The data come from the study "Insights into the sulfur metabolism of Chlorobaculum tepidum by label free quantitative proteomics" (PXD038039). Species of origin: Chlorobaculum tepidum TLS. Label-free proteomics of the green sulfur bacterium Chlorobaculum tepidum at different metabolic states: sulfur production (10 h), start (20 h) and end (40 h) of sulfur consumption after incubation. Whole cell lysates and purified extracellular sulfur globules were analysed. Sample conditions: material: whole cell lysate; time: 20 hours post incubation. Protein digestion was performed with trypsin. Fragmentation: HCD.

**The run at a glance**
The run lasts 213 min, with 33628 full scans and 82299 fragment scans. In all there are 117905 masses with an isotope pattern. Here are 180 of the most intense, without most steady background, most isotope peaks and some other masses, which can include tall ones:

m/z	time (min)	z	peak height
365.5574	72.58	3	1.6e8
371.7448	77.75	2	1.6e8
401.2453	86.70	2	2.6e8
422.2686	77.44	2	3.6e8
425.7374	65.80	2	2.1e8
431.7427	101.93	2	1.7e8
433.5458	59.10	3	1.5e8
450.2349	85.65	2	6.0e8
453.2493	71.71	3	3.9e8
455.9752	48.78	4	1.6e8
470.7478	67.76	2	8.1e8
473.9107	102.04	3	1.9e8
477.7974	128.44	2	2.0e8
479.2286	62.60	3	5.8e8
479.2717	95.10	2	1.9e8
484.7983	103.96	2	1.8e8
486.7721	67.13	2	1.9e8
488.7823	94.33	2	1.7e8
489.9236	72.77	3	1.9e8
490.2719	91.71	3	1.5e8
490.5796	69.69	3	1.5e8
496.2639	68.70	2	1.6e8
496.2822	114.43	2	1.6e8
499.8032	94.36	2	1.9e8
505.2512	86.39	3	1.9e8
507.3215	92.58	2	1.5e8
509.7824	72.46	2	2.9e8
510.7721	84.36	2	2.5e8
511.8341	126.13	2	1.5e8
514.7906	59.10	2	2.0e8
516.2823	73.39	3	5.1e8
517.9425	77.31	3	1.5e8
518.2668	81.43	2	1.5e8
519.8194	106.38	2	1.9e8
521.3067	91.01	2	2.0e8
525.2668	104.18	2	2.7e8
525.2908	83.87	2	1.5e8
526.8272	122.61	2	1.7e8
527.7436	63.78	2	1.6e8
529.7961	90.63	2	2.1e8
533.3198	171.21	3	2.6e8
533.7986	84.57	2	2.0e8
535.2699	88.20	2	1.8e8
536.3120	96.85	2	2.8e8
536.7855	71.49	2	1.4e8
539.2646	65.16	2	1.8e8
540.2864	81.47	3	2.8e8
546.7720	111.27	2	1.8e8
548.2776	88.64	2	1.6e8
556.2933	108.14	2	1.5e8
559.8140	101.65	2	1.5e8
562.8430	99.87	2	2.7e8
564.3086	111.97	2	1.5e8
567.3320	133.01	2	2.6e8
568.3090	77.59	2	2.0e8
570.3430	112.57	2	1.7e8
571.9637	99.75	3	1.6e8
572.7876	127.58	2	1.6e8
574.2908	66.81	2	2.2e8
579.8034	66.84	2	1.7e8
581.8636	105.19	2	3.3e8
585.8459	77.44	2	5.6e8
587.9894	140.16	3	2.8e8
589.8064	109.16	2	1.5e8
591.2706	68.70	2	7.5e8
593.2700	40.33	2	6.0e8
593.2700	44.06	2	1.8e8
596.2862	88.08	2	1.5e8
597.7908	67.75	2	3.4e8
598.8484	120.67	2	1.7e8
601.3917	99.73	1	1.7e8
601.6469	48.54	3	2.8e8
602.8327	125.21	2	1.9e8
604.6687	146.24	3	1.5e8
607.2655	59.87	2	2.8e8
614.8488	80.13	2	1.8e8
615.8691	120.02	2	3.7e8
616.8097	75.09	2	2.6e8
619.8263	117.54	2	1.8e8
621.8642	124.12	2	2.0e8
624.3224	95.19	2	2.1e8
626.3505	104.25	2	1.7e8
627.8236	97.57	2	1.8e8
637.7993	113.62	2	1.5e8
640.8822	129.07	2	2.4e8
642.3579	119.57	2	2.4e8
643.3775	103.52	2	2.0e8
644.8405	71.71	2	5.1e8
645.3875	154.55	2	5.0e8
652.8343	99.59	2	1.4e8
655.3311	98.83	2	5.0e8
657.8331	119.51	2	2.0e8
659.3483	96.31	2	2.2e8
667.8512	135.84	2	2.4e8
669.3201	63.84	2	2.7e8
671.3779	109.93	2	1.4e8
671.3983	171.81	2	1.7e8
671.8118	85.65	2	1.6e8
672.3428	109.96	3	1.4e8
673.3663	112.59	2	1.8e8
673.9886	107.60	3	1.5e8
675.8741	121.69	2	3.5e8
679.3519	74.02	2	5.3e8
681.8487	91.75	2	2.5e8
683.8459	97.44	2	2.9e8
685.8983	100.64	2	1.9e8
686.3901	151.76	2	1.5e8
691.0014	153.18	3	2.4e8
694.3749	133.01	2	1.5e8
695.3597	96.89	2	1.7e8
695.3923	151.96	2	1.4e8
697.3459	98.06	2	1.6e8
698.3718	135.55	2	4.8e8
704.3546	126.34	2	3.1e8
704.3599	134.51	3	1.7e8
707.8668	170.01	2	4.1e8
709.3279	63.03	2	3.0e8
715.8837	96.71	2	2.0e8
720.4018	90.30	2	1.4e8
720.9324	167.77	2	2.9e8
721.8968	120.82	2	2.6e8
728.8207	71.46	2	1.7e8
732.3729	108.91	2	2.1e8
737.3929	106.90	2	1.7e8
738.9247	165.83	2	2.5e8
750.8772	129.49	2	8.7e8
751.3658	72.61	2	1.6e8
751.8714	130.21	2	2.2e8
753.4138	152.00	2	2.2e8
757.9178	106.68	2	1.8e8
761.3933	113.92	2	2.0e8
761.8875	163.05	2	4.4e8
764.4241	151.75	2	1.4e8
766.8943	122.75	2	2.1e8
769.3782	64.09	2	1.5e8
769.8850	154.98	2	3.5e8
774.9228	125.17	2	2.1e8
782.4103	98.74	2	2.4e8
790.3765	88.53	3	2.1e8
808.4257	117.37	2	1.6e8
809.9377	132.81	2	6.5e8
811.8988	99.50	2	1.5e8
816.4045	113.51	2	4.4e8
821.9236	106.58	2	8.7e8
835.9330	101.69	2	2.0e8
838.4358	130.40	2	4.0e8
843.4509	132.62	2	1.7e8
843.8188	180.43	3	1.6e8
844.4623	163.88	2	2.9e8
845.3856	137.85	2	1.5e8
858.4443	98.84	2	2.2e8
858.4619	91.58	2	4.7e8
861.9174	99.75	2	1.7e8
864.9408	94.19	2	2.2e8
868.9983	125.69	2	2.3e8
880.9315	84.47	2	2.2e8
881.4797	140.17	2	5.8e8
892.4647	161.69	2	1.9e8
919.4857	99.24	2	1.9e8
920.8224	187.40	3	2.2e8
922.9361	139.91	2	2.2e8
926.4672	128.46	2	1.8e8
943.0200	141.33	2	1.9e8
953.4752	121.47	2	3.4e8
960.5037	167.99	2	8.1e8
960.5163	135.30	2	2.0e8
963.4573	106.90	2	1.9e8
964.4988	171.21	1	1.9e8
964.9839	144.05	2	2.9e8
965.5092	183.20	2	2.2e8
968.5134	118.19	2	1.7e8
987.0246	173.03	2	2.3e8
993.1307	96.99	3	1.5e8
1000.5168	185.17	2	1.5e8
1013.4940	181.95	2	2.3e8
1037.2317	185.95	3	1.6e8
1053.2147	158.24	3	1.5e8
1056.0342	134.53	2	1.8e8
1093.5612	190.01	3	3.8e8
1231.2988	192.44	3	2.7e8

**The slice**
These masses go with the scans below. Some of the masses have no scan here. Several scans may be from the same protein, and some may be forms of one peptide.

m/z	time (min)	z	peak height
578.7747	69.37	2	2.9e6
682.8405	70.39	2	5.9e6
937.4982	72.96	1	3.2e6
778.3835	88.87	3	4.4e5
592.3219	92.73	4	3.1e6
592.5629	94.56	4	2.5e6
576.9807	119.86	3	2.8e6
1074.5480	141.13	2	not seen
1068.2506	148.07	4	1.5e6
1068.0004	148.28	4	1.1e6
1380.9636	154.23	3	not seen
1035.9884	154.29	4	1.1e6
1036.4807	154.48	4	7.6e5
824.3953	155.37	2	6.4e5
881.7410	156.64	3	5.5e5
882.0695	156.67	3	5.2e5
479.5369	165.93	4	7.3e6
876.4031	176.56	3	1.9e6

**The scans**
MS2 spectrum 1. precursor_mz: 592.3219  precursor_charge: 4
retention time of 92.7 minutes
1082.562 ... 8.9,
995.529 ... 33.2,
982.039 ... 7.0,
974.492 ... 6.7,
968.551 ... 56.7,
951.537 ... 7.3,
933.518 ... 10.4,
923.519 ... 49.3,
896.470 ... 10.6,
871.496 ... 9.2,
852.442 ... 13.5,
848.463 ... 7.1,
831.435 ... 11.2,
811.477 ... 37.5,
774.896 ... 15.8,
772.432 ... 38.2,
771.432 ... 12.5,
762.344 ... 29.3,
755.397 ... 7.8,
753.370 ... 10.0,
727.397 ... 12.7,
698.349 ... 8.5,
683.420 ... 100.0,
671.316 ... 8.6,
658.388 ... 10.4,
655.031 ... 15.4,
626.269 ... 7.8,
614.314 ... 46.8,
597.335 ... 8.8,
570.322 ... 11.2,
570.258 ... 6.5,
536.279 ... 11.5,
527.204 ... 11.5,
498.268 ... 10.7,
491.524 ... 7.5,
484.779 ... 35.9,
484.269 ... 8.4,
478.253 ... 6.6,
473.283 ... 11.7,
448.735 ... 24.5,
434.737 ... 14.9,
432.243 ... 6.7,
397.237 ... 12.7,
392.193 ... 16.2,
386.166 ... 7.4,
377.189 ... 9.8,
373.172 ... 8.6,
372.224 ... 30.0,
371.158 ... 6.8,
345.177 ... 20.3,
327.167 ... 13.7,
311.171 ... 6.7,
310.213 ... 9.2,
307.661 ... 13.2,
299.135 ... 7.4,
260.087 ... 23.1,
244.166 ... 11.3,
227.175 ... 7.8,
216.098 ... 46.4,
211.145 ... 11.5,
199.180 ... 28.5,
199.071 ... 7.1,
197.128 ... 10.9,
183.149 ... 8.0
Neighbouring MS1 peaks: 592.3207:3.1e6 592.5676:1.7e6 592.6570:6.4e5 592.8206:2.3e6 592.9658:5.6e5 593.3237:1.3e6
Possible identities:
1. TNTSPGLYGTHGLVPVNGTKPAGK, 90%
Peak identities: 199.071 b2-NH3 | 216.098 b2 | 299.135 b3-H2O | 310.213 int. LVP | 311.171 int. PVN | 372.224 y4 | 386.166 b4-H2O | 484.779 y10++ | 597.335 int. PVNGTK | 655.031 y20+++ | 658.388 y7 | 772.432 y8 | 848.463 y17++ | 871.496 y9 | 933.518 y19++ | 968.551 y10 | 982.039 y20++

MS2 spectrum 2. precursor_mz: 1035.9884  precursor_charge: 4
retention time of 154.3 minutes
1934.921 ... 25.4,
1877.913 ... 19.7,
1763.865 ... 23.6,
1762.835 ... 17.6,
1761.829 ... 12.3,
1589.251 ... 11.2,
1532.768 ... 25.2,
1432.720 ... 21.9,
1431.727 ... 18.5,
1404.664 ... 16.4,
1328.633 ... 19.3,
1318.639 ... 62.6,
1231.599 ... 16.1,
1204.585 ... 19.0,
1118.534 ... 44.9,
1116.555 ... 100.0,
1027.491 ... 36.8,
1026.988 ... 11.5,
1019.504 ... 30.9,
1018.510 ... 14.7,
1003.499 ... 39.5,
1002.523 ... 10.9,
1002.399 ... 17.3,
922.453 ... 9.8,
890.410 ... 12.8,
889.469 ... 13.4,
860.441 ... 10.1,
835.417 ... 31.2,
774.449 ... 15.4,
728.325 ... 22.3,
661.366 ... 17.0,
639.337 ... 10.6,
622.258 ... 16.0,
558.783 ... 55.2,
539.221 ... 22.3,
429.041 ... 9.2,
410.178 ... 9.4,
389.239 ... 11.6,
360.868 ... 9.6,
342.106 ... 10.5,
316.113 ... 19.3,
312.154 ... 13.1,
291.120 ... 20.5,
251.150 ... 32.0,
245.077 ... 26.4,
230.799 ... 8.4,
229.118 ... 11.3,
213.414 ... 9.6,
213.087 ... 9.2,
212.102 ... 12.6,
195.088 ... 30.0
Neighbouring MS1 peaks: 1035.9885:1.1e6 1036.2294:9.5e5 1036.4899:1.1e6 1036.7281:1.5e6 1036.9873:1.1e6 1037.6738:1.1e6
Possible identities:
1. IHPDVVLDEADEALDEPNYNNFNTSPDPPSPYADLEK, 90%
Peak identities: 251.150 b2 | 312.154 int. PDV | 316.113 int. DEA | 389.239 y3 | 539.221 int. YNNF | 558.783 y10++ | 639.337 int. PDVVLD | 661.366 b6 | 774.449 b7 | 835.417 y7 | 889.469 b8 | 922.453 y8 | 1018.510 b9 | 1019.504 y9 | 1116.555 y10 | 1204.585 b11 | 1328.633 y12 | 1404.664 b13 | 1761.829 b16 | 1762.835 b16 isotope

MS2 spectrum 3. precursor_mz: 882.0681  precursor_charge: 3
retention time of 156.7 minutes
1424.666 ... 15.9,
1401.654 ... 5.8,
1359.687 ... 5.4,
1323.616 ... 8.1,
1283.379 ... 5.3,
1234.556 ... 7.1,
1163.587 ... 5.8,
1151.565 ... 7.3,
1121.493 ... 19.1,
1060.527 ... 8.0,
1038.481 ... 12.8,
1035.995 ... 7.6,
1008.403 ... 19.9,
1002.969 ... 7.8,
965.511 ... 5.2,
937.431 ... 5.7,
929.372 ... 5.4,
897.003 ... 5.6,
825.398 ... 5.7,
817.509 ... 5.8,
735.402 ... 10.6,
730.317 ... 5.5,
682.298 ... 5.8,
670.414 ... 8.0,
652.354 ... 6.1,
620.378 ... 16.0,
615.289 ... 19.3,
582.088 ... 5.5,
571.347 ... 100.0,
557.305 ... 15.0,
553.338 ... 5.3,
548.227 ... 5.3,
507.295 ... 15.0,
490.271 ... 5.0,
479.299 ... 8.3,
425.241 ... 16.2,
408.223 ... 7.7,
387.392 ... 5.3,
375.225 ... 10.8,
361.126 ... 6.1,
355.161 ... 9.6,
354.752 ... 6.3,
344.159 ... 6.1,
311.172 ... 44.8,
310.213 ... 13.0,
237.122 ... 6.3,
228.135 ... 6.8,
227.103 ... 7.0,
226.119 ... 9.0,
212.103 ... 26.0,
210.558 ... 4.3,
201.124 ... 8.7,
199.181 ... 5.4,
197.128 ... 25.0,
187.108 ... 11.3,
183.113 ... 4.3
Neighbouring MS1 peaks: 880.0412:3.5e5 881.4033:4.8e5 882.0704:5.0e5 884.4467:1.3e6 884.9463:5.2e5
Possible identities:
1. SVLNQTM[Oxidation]DDFELLIYDDHSTDR isolated at M+1, 90%
Peak identities: 187.108 b2 | 615.289 y5 | 730.317 y6 | 1008.403 y8 | 1121.493 y9 | 1234.556 y10

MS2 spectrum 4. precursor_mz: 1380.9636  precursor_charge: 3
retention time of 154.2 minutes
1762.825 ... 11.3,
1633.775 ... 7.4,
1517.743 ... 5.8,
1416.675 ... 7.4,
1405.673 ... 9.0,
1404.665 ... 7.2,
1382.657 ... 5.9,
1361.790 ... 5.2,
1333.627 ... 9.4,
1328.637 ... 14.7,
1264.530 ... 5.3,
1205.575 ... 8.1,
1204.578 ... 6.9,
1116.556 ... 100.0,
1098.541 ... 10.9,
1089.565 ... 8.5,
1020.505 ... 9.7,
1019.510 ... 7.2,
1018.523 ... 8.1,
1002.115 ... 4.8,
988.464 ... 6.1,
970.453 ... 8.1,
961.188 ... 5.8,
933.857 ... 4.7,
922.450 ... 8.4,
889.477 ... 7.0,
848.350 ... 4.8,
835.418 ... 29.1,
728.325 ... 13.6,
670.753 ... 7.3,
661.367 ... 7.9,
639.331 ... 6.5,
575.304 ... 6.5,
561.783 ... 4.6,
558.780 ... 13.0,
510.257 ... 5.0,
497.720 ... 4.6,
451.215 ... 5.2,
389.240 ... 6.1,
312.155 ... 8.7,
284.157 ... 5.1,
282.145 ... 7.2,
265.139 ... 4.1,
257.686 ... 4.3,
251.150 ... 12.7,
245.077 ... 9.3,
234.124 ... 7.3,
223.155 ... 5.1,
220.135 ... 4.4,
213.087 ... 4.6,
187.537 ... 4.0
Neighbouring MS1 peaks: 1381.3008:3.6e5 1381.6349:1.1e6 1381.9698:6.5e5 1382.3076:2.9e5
Same neutral mass as scan 2, at another charge and at about the same time. Shared peaks include scan 2's b13, y3, y7, y8, y9, y10, y10++ and y12.
Possible identities:
1. IHPDVVLDEADEALDEPNYNNFNTSPDPPSPYADLEK, 90%
Peak identities: 213.087 int. PD | 223.155 a2 | 245.077 int. DE | 251.150 b2 | 282.145 int. PPS | 312.155 int. PDV | 389.240 y3 | 510.257 y9++ | 558.780 y10++ | 575.304 y5 | 639.331 int. PDVVLD | 661.367 b6 | 835.418 y7 | 889.477 b8 | 922.450 y8 | 1018.523 b9 | 1019.510 y9 | 1089.565 b10 | 1098.541 y10-H2O | 1116.556 y10 | 1204.578 b11 | 1205.575 b11 isotope | 1328.637 y12 | 1333.627 b12 | 1404.665 b13 | 1405.673 b13 isotope | 1517.743 b14

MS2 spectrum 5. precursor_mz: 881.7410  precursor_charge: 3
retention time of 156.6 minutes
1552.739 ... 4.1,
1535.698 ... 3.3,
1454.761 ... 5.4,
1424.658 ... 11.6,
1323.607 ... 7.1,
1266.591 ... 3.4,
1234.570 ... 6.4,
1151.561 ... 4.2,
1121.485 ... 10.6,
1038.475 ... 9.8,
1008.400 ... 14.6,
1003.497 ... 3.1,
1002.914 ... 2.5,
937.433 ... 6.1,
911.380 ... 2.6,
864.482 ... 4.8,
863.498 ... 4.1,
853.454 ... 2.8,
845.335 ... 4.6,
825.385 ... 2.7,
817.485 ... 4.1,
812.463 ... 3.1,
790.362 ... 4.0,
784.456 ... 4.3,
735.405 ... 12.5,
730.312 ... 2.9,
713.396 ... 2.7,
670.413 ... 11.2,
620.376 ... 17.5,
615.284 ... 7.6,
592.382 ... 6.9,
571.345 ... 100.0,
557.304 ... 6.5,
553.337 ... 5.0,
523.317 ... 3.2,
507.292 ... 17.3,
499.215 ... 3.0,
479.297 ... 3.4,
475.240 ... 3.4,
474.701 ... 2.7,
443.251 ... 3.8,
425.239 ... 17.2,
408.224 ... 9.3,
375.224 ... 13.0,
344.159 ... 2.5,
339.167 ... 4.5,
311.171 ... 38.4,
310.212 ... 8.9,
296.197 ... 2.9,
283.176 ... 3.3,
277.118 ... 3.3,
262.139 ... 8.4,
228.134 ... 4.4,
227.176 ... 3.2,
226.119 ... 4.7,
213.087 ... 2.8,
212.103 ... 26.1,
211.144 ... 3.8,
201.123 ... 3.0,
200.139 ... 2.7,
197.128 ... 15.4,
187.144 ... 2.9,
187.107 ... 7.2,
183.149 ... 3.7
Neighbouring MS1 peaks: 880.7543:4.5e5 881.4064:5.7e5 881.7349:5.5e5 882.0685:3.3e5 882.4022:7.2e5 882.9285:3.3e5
Possible identities:
1. SVLNQTM[Oxidation]DDFELLIYDDHSTDR, 90%
Peak identities: 187.107 b2 | 615.284 y5 | 730.312 y6 | 845.335 y7 | 1008.400 y8 | 1121.485 y9 | 1234.570 y10

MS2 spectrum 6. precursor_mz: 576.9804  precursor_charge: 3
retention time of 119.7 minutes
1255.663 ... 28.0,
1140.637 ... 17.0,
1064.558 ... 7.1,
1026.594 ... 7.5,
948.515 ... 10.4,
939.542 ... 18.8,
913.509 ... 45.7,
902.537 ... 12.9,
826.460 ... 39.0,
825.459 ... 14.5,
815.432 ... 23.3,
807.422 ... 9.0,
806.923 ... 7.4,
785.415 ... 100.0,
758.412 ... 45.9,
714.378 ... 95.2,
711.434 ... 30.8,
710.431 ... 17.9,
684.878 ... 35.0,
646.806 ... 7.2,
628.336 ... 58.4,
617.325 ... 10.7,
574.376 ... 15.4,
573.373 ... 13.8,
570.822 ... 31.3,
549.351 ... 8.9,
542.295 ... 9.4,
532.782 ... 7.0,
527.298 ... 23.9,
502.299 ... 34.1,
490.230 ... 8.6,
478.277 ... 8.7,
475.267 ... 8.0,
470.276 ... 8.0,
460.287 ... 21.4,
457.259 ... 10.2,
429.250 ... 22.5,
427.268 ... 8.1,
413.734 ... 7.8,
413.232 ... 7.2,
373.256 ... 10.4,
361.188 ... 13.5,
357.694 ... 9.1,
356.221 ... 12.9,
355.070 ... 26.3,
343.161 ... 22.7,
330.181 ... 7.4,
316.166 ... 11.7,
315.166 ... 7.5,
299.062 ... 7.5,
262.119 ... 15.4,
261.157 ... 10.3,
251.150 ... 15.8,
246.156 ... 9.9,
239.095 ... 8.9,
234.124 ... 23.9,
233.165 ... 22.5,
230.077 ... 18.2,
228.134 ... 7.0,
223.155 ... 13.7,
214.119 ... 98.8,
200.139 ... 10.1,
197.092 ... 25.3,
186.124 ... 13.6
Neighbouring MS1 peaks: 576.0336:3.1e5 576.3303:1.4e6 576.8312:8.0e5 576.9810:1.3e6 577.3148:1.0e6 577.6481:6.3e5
Possible identities:
1. VNFIDGGLKAPDEVVR, 99%
Peak identities: 186.124 a2 | 197.092 b2-NH3 | 200.139 int. KA | 214.119 b2 | 228.134 int. GGL | 230.077 int. DGG | 234.124 int. NF-CO | 262.119 int. NF | 343.161 int. IDGG | 357.694 y6++ | 361.188 b3 | 373.256 y3 | 457.259 y8++ | 490.230 int. NFID | 502.299 y4 | 570.822 y11++ | 617.325 y5 | 628.336 y12++ | 684.878 y13++ | 714.378 y6 | 758.412 y14++ | 785.415 y7 | 806.923 y15-NH3++ | 807.422 y15-NH3++ isotope | 815.432 y15++ | 913.509 y8 | 1026.594 y9 | 1140.637 y11 | 1255.663 y12

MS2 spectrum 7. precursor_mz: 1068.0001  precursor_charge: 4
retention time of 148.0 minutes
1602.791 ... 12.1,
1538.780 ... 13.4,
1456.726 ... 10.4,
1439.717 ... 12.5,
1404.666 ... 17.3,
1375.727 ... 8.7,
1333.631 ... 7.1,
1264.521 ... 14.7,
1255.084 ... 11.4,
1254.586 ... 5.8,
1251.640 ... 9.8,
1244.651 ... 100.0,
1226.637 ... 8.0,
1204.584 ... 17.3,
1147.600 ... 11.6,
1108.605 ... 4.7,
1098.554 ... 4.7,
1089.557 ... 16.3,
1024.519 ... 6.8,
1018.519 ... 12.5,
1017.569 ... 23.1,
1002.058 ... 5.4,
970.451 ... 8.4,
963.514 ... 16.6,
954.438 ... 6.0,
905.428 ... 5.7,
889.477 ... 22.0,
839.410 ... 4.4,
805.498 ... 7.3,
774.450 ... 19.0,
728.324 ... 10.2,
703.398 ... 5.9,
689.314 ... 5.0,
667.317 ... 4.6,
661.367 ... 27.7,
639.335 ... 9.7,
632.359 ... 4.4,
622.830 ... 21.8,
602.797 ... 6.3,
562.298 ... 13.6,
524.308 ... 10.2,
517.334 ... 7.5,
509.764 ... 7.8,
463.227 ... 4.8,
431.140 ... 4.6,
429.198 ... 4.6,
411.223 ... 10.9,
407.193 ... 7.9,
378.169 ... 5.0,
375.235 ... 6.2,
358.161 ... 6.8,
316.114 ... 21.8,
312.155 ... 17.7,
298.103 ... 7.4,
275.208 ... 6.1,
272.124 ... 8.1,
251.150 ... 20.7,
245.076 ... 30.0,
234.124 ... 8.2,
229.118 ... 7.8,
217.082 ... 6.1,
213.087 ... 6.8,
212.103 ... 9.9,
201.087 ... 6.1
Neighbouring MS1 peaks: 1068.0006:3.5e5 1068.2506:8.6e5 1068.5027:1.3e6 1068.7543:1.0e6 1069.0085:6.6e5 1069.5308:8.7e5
Against scan 2, the neutral mass is about 128.05 Da heavier. Recurring here: scan 2's b2, b6, b7, b8, b9, b11 and b13.
Possible identities:
1. IHPDVVLDEADEALDEPNYNNFNTSPDPPSPYADLEKK, 99%
Peak identities: 201.087 int. EA | 212.103 int. PN | 213.087 int. PD | 217.082 int. DE-CO | 229.118 int. LD | 245.076 int. DE | 251.150 b2 | 275.208 y2 | 298.103 int. DEA-H2O | 312.155 int. PDV | 316.114 int. DEA | 358.161 int. LDE | 407.193 int. PDPP | 411.223 int. PDVV | 429.198 int. LDEA | 431.140 int. DEAD | 463.227 b4 | 509.764 b9++ | 517.334 y4 | 524.308 int. PDVVL | 562.298 b5 | 602.797 b11++ | 622.830 y11++ | 632.359 y5 | 639.335 int. PDVVLD | 661.367 b6 | 667.317 b12++ | 689.314 int. PYADLE | 703.398 y6 | 774.450 b7 | 889.477 b8 | 963.514 y8 | 1018.519 b9 | 1089.557 b10 | 1147.600 y10 | 1204.584 b11 | 1226.637 y11-H2O | 1244.651 y11 | 1254.586 y22++ | 1255.084 y22++ isotope | 1333.631 b12 | 1404.666 b13 | 1439.717 y13-NH3 | 1456.726 y13
Probably co-isolated: GVDYVYSTSM[Oxidation]PDFALVTVR, charge 2, m/z 1068.51; its peaks: 272.124 b3 | 375.235 y3 | 805.498 y7 | 1017.569 y9 | 1251.640 y11 | 1602.791 y14

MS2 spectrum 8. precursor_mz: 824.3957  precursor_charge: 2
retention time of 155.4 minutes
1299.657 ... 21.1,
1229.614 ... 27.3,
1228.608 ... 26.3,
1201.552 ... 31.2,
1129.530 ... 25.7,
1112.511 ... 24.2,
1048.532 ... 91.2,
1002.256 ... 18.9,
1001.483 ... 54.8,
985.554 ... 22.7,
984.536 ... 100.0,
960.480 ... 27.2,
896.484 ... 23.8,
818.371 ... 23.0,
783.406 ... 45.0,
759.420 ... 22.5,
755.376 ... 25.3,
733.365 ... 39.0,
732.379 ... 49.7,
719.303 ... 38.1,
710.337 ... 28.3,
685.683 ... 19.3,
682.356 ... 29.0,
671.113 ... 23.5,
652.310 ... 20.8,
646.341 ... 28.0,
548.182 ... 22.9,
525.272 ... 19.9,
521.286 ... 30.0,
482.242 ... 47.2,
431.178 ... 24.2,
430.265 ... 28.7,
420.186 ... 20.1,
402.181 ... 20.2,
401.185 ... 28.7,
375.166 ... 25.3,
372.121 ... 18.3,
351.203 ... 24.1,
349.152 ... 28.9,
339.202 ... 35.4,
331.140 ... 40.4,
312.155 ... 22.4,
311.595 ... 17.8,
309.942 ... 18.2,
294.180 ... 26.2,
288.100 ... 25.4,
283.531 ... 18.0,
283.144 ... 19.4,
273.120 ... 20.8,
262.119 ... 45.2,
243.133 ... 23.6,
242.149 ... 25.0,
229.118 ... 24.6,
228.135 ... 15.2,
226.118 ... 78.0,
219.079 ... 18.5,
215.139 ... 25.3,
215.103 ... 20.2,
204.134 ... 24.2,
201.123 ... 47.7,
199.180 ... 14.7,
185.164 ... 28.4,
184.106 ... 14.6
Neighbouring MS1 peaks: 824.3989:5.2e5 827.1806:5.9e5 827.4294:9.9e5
Possible identities:
1. FNSAVQSMTSLMGFK, 99%
Peak identities: 262.119 b2 | 273.120 int. NSA | 294.180 y2 | 331.140 b3-H2O | 349.152 b3 | 351.203 y3 | 402.181 b4-H2O | 420.186 b4 | 482.242 y4 | 682.356 y6 | 783.406 y7 | 1001.483 y9 | 1112.511 y10-NH3 | 1129.530 y10 | 1228.608 y11 | 1229.614 y11 isotope | 1299.657 y12

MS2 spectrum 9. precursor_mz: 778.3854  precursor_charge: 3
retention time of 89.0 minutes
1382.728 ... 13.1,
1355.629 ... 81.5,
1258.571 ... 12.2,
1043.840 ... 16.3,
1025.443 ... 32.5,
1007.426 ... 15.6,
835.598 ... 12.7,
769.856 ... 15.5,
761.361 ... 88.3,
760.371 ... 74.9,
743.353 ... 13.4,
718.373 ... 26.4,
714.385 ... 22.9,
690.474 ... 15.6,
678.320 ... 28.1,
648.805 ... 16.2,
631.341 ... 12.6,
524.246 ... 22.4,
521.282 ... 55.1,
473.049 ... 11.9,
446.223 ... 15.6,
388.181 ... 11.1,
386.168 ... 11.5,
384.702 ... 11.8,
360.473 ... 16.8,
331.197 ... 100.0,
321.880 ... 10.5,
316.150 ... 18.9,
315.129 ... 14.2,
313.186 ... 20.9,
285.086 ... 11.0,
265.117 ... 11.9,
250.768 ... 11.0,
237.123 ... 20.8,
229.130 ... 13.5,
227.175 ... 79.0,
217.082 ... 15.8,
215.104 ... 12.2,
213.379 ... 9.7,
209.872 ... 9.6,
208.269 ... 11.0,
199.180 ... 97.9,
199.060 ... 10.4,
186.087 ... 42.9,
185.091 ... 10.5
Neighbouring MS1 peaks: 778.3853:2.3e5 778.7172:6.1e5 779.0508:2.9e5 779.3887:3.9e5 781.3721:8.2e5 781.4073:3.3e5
Possible identities: not identified

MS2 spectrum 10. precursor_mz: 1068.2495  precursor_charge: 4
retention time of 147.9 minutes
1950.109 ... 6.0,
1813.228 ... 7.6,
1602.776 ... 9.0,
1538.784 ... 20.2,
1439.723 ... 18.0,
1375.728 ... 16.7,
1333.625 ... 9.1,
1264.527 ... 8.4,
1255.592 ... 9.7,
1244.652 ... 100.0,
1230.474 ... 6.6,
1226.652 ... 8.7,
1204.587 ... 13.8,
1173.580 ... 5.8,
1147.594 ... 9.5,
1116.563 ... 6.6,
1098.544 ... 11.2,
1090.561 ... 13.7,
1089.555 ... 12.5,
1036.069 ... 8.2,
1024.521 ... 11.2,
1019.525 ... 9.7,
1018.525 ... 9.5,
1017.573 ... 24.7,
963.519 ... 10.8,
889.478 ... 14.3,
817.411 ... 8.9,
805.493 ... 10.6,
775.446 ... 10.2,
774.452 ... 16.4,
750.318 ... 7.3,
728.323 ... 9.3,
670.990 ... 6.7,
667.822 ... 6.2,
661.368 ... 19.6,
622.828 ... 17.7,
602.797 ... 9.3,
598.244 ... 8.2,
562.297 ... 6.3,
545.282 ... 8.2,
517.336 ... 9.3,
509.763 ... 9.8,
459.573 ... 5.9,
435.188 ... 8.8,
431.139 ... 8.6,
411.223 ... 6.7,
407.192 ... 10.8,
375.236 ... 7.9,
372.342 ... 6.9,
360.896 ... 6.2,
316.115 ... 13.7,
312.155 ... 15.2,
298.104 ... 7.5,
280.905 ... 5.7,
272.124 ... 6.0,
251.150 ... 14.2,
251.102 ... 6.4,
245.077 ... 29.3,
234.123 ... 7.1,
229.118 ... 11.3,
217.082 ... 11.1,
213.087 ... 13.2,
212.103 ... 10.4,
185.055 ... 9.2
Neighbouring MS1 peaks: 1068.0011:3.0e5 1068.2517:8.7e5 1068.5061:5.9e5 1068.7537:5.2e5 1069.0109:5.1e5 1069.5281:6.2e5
Possible identities:
1. IHPDVVLDEADEALDEPNYNNFNTSPDPPSPYADLEKK isolated at M+1, 70%
2. IHPDVVLDEADEALDEPNYNN[Deamidated]FNTSPDPPSPYADLEKK, 5%
3. IHPDVVLDEADEALDEPNYN[Deamidated]NFNTSPDPPSPYADLEKK, 5%
4. IHPDVVLDEADEALDEPNYNNFN[Deamidated]TSPDPPSPYADLEKK, 5%
5. another sequence or form, 15%
Deamidation and a 13C precursor both add about 1 Da.
Peak identities for the leading candidate: 212.103 int. PN | 213.087 int. PD | 217.082 int. DE-CO | 229.118 int. LD | 245.077 int. DE | 251.150 b2 | 298.104 int. DEA-H2O | 312.155 int. PDV | 316.115 int. DEA | 407.192 int. PDPP | 411.223 int. PDVV | 431.139 int. DEAD | 509.763 b9++ | 517.336 y4 | 545.282 b10++ | 562.297 b5 | 602.797 b11++ | 622.828 y11++ | 661.368 b6 | 750.318 int. PNYNNF | 774.452 b7 | 889.478 b8 | 963.519 y8 | 1018.525 b9 | 1019.525 b9 isotope | 1089.555 b10 | 1090.561 b10 isotope | 1147.594 y10 | 1204.587 b11 | 1226.652 y11-H2O | 1244.652 y11 | 1333.625 b12

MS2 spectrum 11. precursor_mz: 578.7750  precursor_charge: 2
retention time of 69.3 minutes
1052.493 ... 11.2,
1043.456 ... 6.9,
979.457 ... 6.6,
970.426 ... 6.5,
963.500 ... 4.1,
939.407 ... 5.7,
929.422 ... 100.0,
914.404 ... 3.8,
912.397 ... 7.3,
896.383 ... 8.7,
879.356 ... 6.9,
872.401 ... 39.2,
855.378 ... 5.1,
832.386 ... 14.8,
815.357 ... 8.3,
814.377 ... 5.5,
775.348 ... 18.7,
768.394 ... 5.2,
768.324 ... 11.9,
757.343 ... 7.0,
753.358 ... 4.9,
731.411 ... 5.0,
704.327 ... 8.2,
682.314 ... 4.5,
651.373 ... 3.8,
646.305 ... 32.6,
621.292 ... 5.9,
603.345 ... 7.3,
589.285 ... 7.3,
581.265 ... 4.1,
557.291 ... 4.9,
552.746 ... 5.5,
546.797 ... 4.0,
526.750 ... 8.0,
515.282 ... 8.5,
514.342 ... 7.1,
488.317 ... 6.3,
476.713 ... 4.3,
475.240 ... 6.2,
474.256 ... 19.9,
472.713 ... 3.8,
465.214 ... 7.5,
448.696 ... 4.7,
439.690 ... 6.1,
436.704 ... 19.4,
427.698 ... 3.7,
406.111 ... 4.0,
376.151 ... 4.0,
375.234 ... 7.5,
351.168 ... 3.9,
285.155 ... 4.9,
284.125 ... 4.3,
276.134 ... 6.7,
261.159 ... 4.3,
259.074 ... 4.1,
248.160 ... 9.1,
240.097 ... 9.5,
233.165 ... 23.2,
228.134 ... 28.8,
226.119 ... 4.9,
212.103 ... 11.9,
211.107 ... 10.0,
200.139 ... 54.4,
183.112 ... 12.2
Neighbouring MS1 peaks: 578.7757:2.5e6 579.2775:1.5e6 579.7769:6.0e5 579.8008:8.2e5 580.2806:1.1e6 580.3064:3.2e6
Possible identities:
1. NLGPEGNWNR, 90%
Peak identities: 200.139 a2 | 211.107 b2-NH3 | 228.134 b2 | 284.125 int. GPE | 285.155 b3 | 427.698 y7-H2O++ | 436.704 y7++ | 465.214 y8++ | 475.240 y3 | 589.285 y4 | 646.305 y5 | 682.314 b7 | 757.343 y6-H2O | 775.348 y6 | 855.378 y7-NH3 | 872.401 y7 | 912.397 y8-NH3 | 929.422 y8

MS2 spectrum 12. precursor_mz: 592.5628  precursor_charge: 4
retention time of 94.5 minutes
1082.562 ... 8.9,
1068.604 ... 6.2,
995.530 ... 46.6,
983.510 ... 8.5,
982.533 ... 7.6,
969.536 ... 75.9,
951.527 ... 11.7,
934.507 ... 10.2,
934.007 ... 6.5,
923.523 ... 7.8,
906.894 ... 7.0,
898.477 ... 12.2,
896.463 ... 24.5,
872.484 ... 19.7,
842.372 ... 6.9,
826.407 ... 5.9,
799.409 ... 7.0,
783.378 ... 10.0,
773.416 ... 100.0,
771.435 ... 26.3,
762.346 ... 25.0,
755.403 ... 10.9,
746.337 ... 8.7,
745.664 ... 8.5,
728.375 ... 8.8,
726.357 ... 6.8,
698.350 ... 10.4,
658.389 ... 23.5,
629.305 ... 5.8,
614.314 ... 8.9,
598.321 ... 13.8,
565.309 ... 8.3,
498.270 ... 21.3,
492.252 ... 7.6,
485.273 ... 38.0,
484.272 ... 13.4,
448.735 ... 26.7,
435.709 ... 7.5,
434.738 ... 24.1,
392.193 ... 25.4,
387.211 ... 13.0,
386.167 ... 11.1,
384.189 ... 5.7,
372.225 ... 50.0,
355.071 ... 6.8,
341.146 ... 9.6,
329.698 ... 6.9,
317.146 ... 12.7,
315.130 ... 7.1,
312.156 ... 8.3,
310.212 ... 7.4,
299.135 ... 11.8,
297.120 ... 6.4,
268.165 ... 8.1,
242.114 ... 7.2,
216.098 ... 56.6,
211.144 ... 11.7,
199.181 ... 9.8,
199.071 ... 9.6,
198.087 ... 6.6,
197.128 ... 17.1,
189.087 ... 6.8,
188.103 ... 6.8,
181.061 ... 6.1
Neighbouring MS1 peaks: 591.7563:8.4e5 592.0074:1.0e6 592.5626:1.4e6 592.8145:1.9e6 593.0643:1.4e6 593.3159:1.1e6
Against scan 1, the neutral mass is about 0.96 Da heavier. Shared peaks include scan 1's b2, y4 and y7. Moved by the same mass, divided by the ion's charge: scan 1's y10 to 969.536, y10++ to 485.273, y19++ to 934.007, y20++ to 982.533.
Possible identities:
1. TNTSPGLYGTHGLVPVN[Deamidated]GTKPAGK, 99%
Peak identities: 188.103 a2 | 189.087 int. TS | 197.128 int. VP | 198.087 b2-H2O | 199.071 b2-NH3 | 216.098 b2 | 242.114 int. SPG | 268.165 int. PGL | 299.135 b3-H2O | 310.212 int. LVP | 312.156 int. PVN[Deamidated] | 317.146 b3 | 329.698 y7++ | 372.225 y4 | 386.167 b4-H2O | 387.211 y8++ | 485.273 y10++ | 598.321 int. PVN[Deamidated]GTK | 658.389 y7 | 755.403 y8-H2O | 773.416 y8 | 872.484 y9 | 934.007 y19++ | 934.507 y19++ isotope | 951.527 y10-H2O | 969.536 y10 | 982.533 y20++ | 1068.604 y11 | 1082.562 b22++

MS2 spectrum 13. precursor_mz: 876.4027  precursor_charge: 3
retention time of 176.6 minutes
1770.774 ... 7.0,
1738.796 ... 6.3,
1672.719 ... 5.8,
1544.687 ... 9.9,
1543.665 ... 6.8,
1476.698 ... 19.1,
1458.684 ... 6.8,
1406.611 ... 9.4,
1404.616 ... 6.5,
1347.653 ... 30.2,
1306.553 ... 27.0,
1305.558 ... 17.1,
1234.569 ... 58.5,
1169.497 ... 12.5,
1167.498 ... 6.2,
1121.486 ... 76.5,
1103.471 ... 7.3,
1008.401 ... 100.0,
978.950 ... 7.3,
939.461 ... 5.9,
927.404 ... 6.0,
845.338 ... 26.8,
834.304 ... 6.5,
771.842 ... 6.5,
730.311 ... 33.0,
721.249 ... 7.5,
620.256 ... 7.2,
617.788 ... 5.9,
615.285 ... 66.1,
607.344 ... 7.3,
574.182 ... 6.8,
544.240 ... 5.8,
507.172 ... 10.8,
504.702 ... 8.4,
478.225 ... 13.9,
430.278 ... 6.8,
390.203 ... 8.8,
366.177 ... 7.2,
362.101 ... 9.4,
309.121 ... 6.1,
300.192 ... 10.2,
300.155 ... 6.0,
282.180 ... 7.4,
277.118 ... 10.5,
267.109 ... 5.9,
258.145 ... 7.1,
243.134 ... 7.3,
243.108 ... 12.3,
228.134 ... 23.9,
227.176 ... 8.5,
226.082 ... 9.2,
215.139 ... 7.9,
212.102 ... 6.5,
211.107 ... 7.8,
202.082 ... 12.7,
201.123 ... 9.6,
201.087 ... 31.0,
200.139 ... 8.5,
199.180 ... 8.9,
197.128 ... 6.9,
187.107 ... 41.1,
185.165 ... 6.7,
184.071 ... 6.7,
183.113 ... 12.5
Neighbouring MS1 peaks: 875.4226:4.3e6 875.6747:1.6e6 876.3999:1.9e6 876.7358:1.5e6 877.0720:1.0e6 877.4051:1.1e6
Relative to scan 5, this peptide measures about 16.01 Da lighter. The peaks in common include scan 5's b2, y5, y6, y7, y8, y9 and y10.
Possible identities:
1. SVLNQTMDDFELLIYDDHSTDR, 99%
Peak identities: 187.107 b2 | 199.180 int. LL-CO | 200.139 int. LN-CO | 215.139 int. EL-CO | 227.176 int. LL | 228.134 int. LN | 243.108 int. NQ | 243.134 int. EL | 277.118 int. FE | 282.180 b3-H2O | 300.192 b3 | 362.101 int. MDD | 390.203 int. FEL | 478.225 y4 | 504.702 y8++ | 507.172 int. DDFE | 615.285 y5 | 617.788 y10++ | 730.311 y6 | 845.338 y7 | 927.404 y15++ | 1008.401 y8 | 1103.471 y9-H2O | 1121.486 y9 | 1234.569 y10 | 1347.653 y11 | 1458.684 y12-H2O | 1476.698 y12 | 1738.796 y14

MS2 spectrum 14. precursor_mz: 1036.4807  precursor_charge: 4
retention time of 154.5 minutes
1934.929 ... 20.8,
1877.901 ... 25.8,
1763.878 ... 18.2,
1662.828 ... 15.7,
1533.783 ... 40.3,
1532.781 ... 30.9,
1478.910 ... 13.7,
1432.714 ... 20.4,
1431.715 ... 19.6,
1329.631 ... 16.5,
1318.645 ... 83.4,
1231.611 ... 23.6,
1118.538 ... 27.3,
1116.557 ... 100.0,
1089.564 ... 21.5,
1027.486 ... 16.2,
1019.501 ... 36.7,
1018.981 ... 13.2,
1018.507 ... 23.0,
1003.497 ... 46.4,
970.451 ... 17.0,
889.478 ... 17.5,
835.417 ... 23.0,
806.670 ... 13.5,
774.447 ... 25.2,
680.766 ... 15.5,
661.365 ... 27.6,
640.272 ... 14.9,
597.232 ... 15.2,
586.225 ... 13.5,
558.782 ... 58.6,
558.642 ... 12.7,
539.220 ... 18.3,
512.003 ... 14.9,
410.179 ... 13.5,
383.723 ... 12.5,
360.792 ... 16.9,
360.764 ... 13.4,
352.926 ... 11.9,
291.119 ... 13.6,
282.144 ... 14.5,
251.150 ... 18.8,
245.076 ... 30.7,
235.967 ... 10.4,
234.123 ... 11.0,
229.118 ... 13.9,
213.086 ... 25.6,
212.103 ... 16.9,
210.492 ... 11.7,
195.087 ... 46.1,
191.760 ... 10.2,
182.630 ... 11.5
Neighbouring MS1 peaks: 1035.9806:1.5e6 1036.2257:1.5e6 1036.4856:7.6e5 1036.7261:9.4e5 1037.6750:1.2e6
Possible identities:
1. IHPDVVLDEADEALDEPNYNNFNTSPDPPSPYADLEK isolated at M+2, 80%
2. another sequence or form, 20%
Peak identities: 251.150 b2 | 282.144 int. PPS | 539.220 int. YNNF | 558.782 y10++ | 661.365 b6 | 774.447 b7 | 835.417 y7 | 889.478 b8 | 1018.507 b9 | 1019.501 y9 | 1089.564 b10 | 1116.557 y10

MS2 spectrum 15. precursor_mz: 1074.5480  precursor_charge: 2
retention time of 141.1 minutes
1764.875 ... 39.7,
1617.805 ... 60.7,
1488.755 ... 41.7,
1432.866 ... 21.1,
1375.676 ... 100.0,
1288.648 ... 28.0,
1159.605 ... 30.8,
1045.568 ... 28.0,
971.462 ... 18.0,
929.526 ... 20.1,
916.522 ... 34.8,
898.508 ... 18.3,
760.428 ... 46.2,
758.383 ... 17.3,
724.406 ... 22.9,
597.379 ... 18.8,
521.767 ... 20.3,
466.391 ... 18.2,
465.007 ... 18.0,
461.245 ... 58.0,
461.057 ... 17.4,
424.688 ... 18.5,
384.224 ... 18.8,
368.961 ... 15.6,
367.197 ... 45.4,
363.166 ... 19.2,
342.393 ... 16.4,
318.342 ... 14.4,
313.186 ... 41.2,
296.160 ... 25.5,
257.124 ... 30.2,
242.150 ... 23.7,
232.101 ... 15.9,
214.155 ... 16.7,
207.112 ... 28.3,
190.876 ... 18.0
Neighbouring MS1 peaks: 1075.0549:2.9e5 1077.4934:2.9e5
Possible identities:
1. QLAAFELSENEGVSLVSAQR, 99%
Peak identities: 214.155 a2 | 242.150 b2 | 296.160 b3-NH3 | 313.186 b3 | 367.197 b4-NH3 | 384.224 b4 | 461.245 y4 | 760.428 y7 | 898.508 y9-H2O | 916.522 y9 | 1045.568 y10 | 1159.605 y11 | 1288.648 y12 | 1375.676 y13 | 1488.755 y14 | 1617.805 y15 | 1764.875 y16

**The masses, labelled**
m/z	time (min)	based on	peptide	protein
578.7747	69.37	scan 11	NLGPEGNWNR	Glycosyl transferase (Q8KDX5)
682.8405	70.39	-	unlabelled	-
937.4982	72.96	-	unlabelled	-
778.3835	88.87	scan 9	unlabelled	-
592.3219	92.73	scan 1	TNTSPGLYGTHGLVPVNGTKPAGK	Uncharacterized protein (Q8KG88)
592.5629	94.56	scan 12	TNTSPGLYGTHGLVPVN[Deamidated]GTKPAGK	Uncharacterized protein (Q8KG88)
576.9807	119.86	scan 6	VNFIDGGLKAPDEVVR	Glycosyl transferase (Q8KDX5)
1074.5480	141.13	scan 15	QLAAFELSENEGVSLVSAQR	Glycosyl transferase (Q8KDX5)
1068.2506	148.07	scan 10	IHPDVVLDEADEALDEPNYNNFNTSPDPPSPYADLEKK isolated at M+1 (uncertain)	Uncharacterized protein (Q8KG88)
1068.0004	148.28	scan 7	IHPDVVLDEADEALDEPNYNNFNTSPDPPSPYADLEKK	Uncharacterized protein (Q8KG88)
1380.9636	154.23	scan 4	IHPDVVLDEADEALDEPNYNNFNTSPDPPSPYADLEK	Uncharacterized protein (Q8KG88)
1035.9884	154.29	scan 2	IHPDVVLDEADEALDEPNYNNFNTSPDPPSPYADLEK	Uncharacterized protein (Q8KG88)
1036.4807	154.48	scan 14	IHPDVVLDEADEALDEPNYNNFNTSPDPPSPYADLEK isolated at M+2 (uncertain)	Uncharacterized protein (Q8KG88), if the peptide is right
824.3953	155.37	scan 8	FNSAVQSMTSLMGFK	Glycosyl transferase (Q8KDX5)
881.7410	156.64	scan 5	SVLNQTM[Oxidation]DDFELLIYDDHSTDR	Glycosyl transferase (Q8KDX5)
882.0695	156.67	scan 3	SVLNQTM[Oxidation]DDFELLIYDDHSTDR isolated at M+1	Glycosyl transferase (Q8KDX5)
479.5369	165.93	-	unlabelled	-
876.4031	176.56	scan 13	SVLNQTMDDFELLIYDDHSTDR	Glycosyl transferase (Q8KDX5)

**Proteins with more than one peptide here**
- Scans 1, 2, 4, 7, 10 and 12: 3 peptides of Uncharacterized protein (CT0080, Q8KG88). These scans cover residues 5-42 and 53-76 of its 101 residues. Scan 14 may belong here too.
- Scans 3, 5, 6, 8, 11, 13 and 15: 5 peptides of Glycosyl transferase (CT0919, Q8KDX5). These scans cover residues 28-49, 70-79, 106-125, 139-154 and 259-273 of its 288 residues.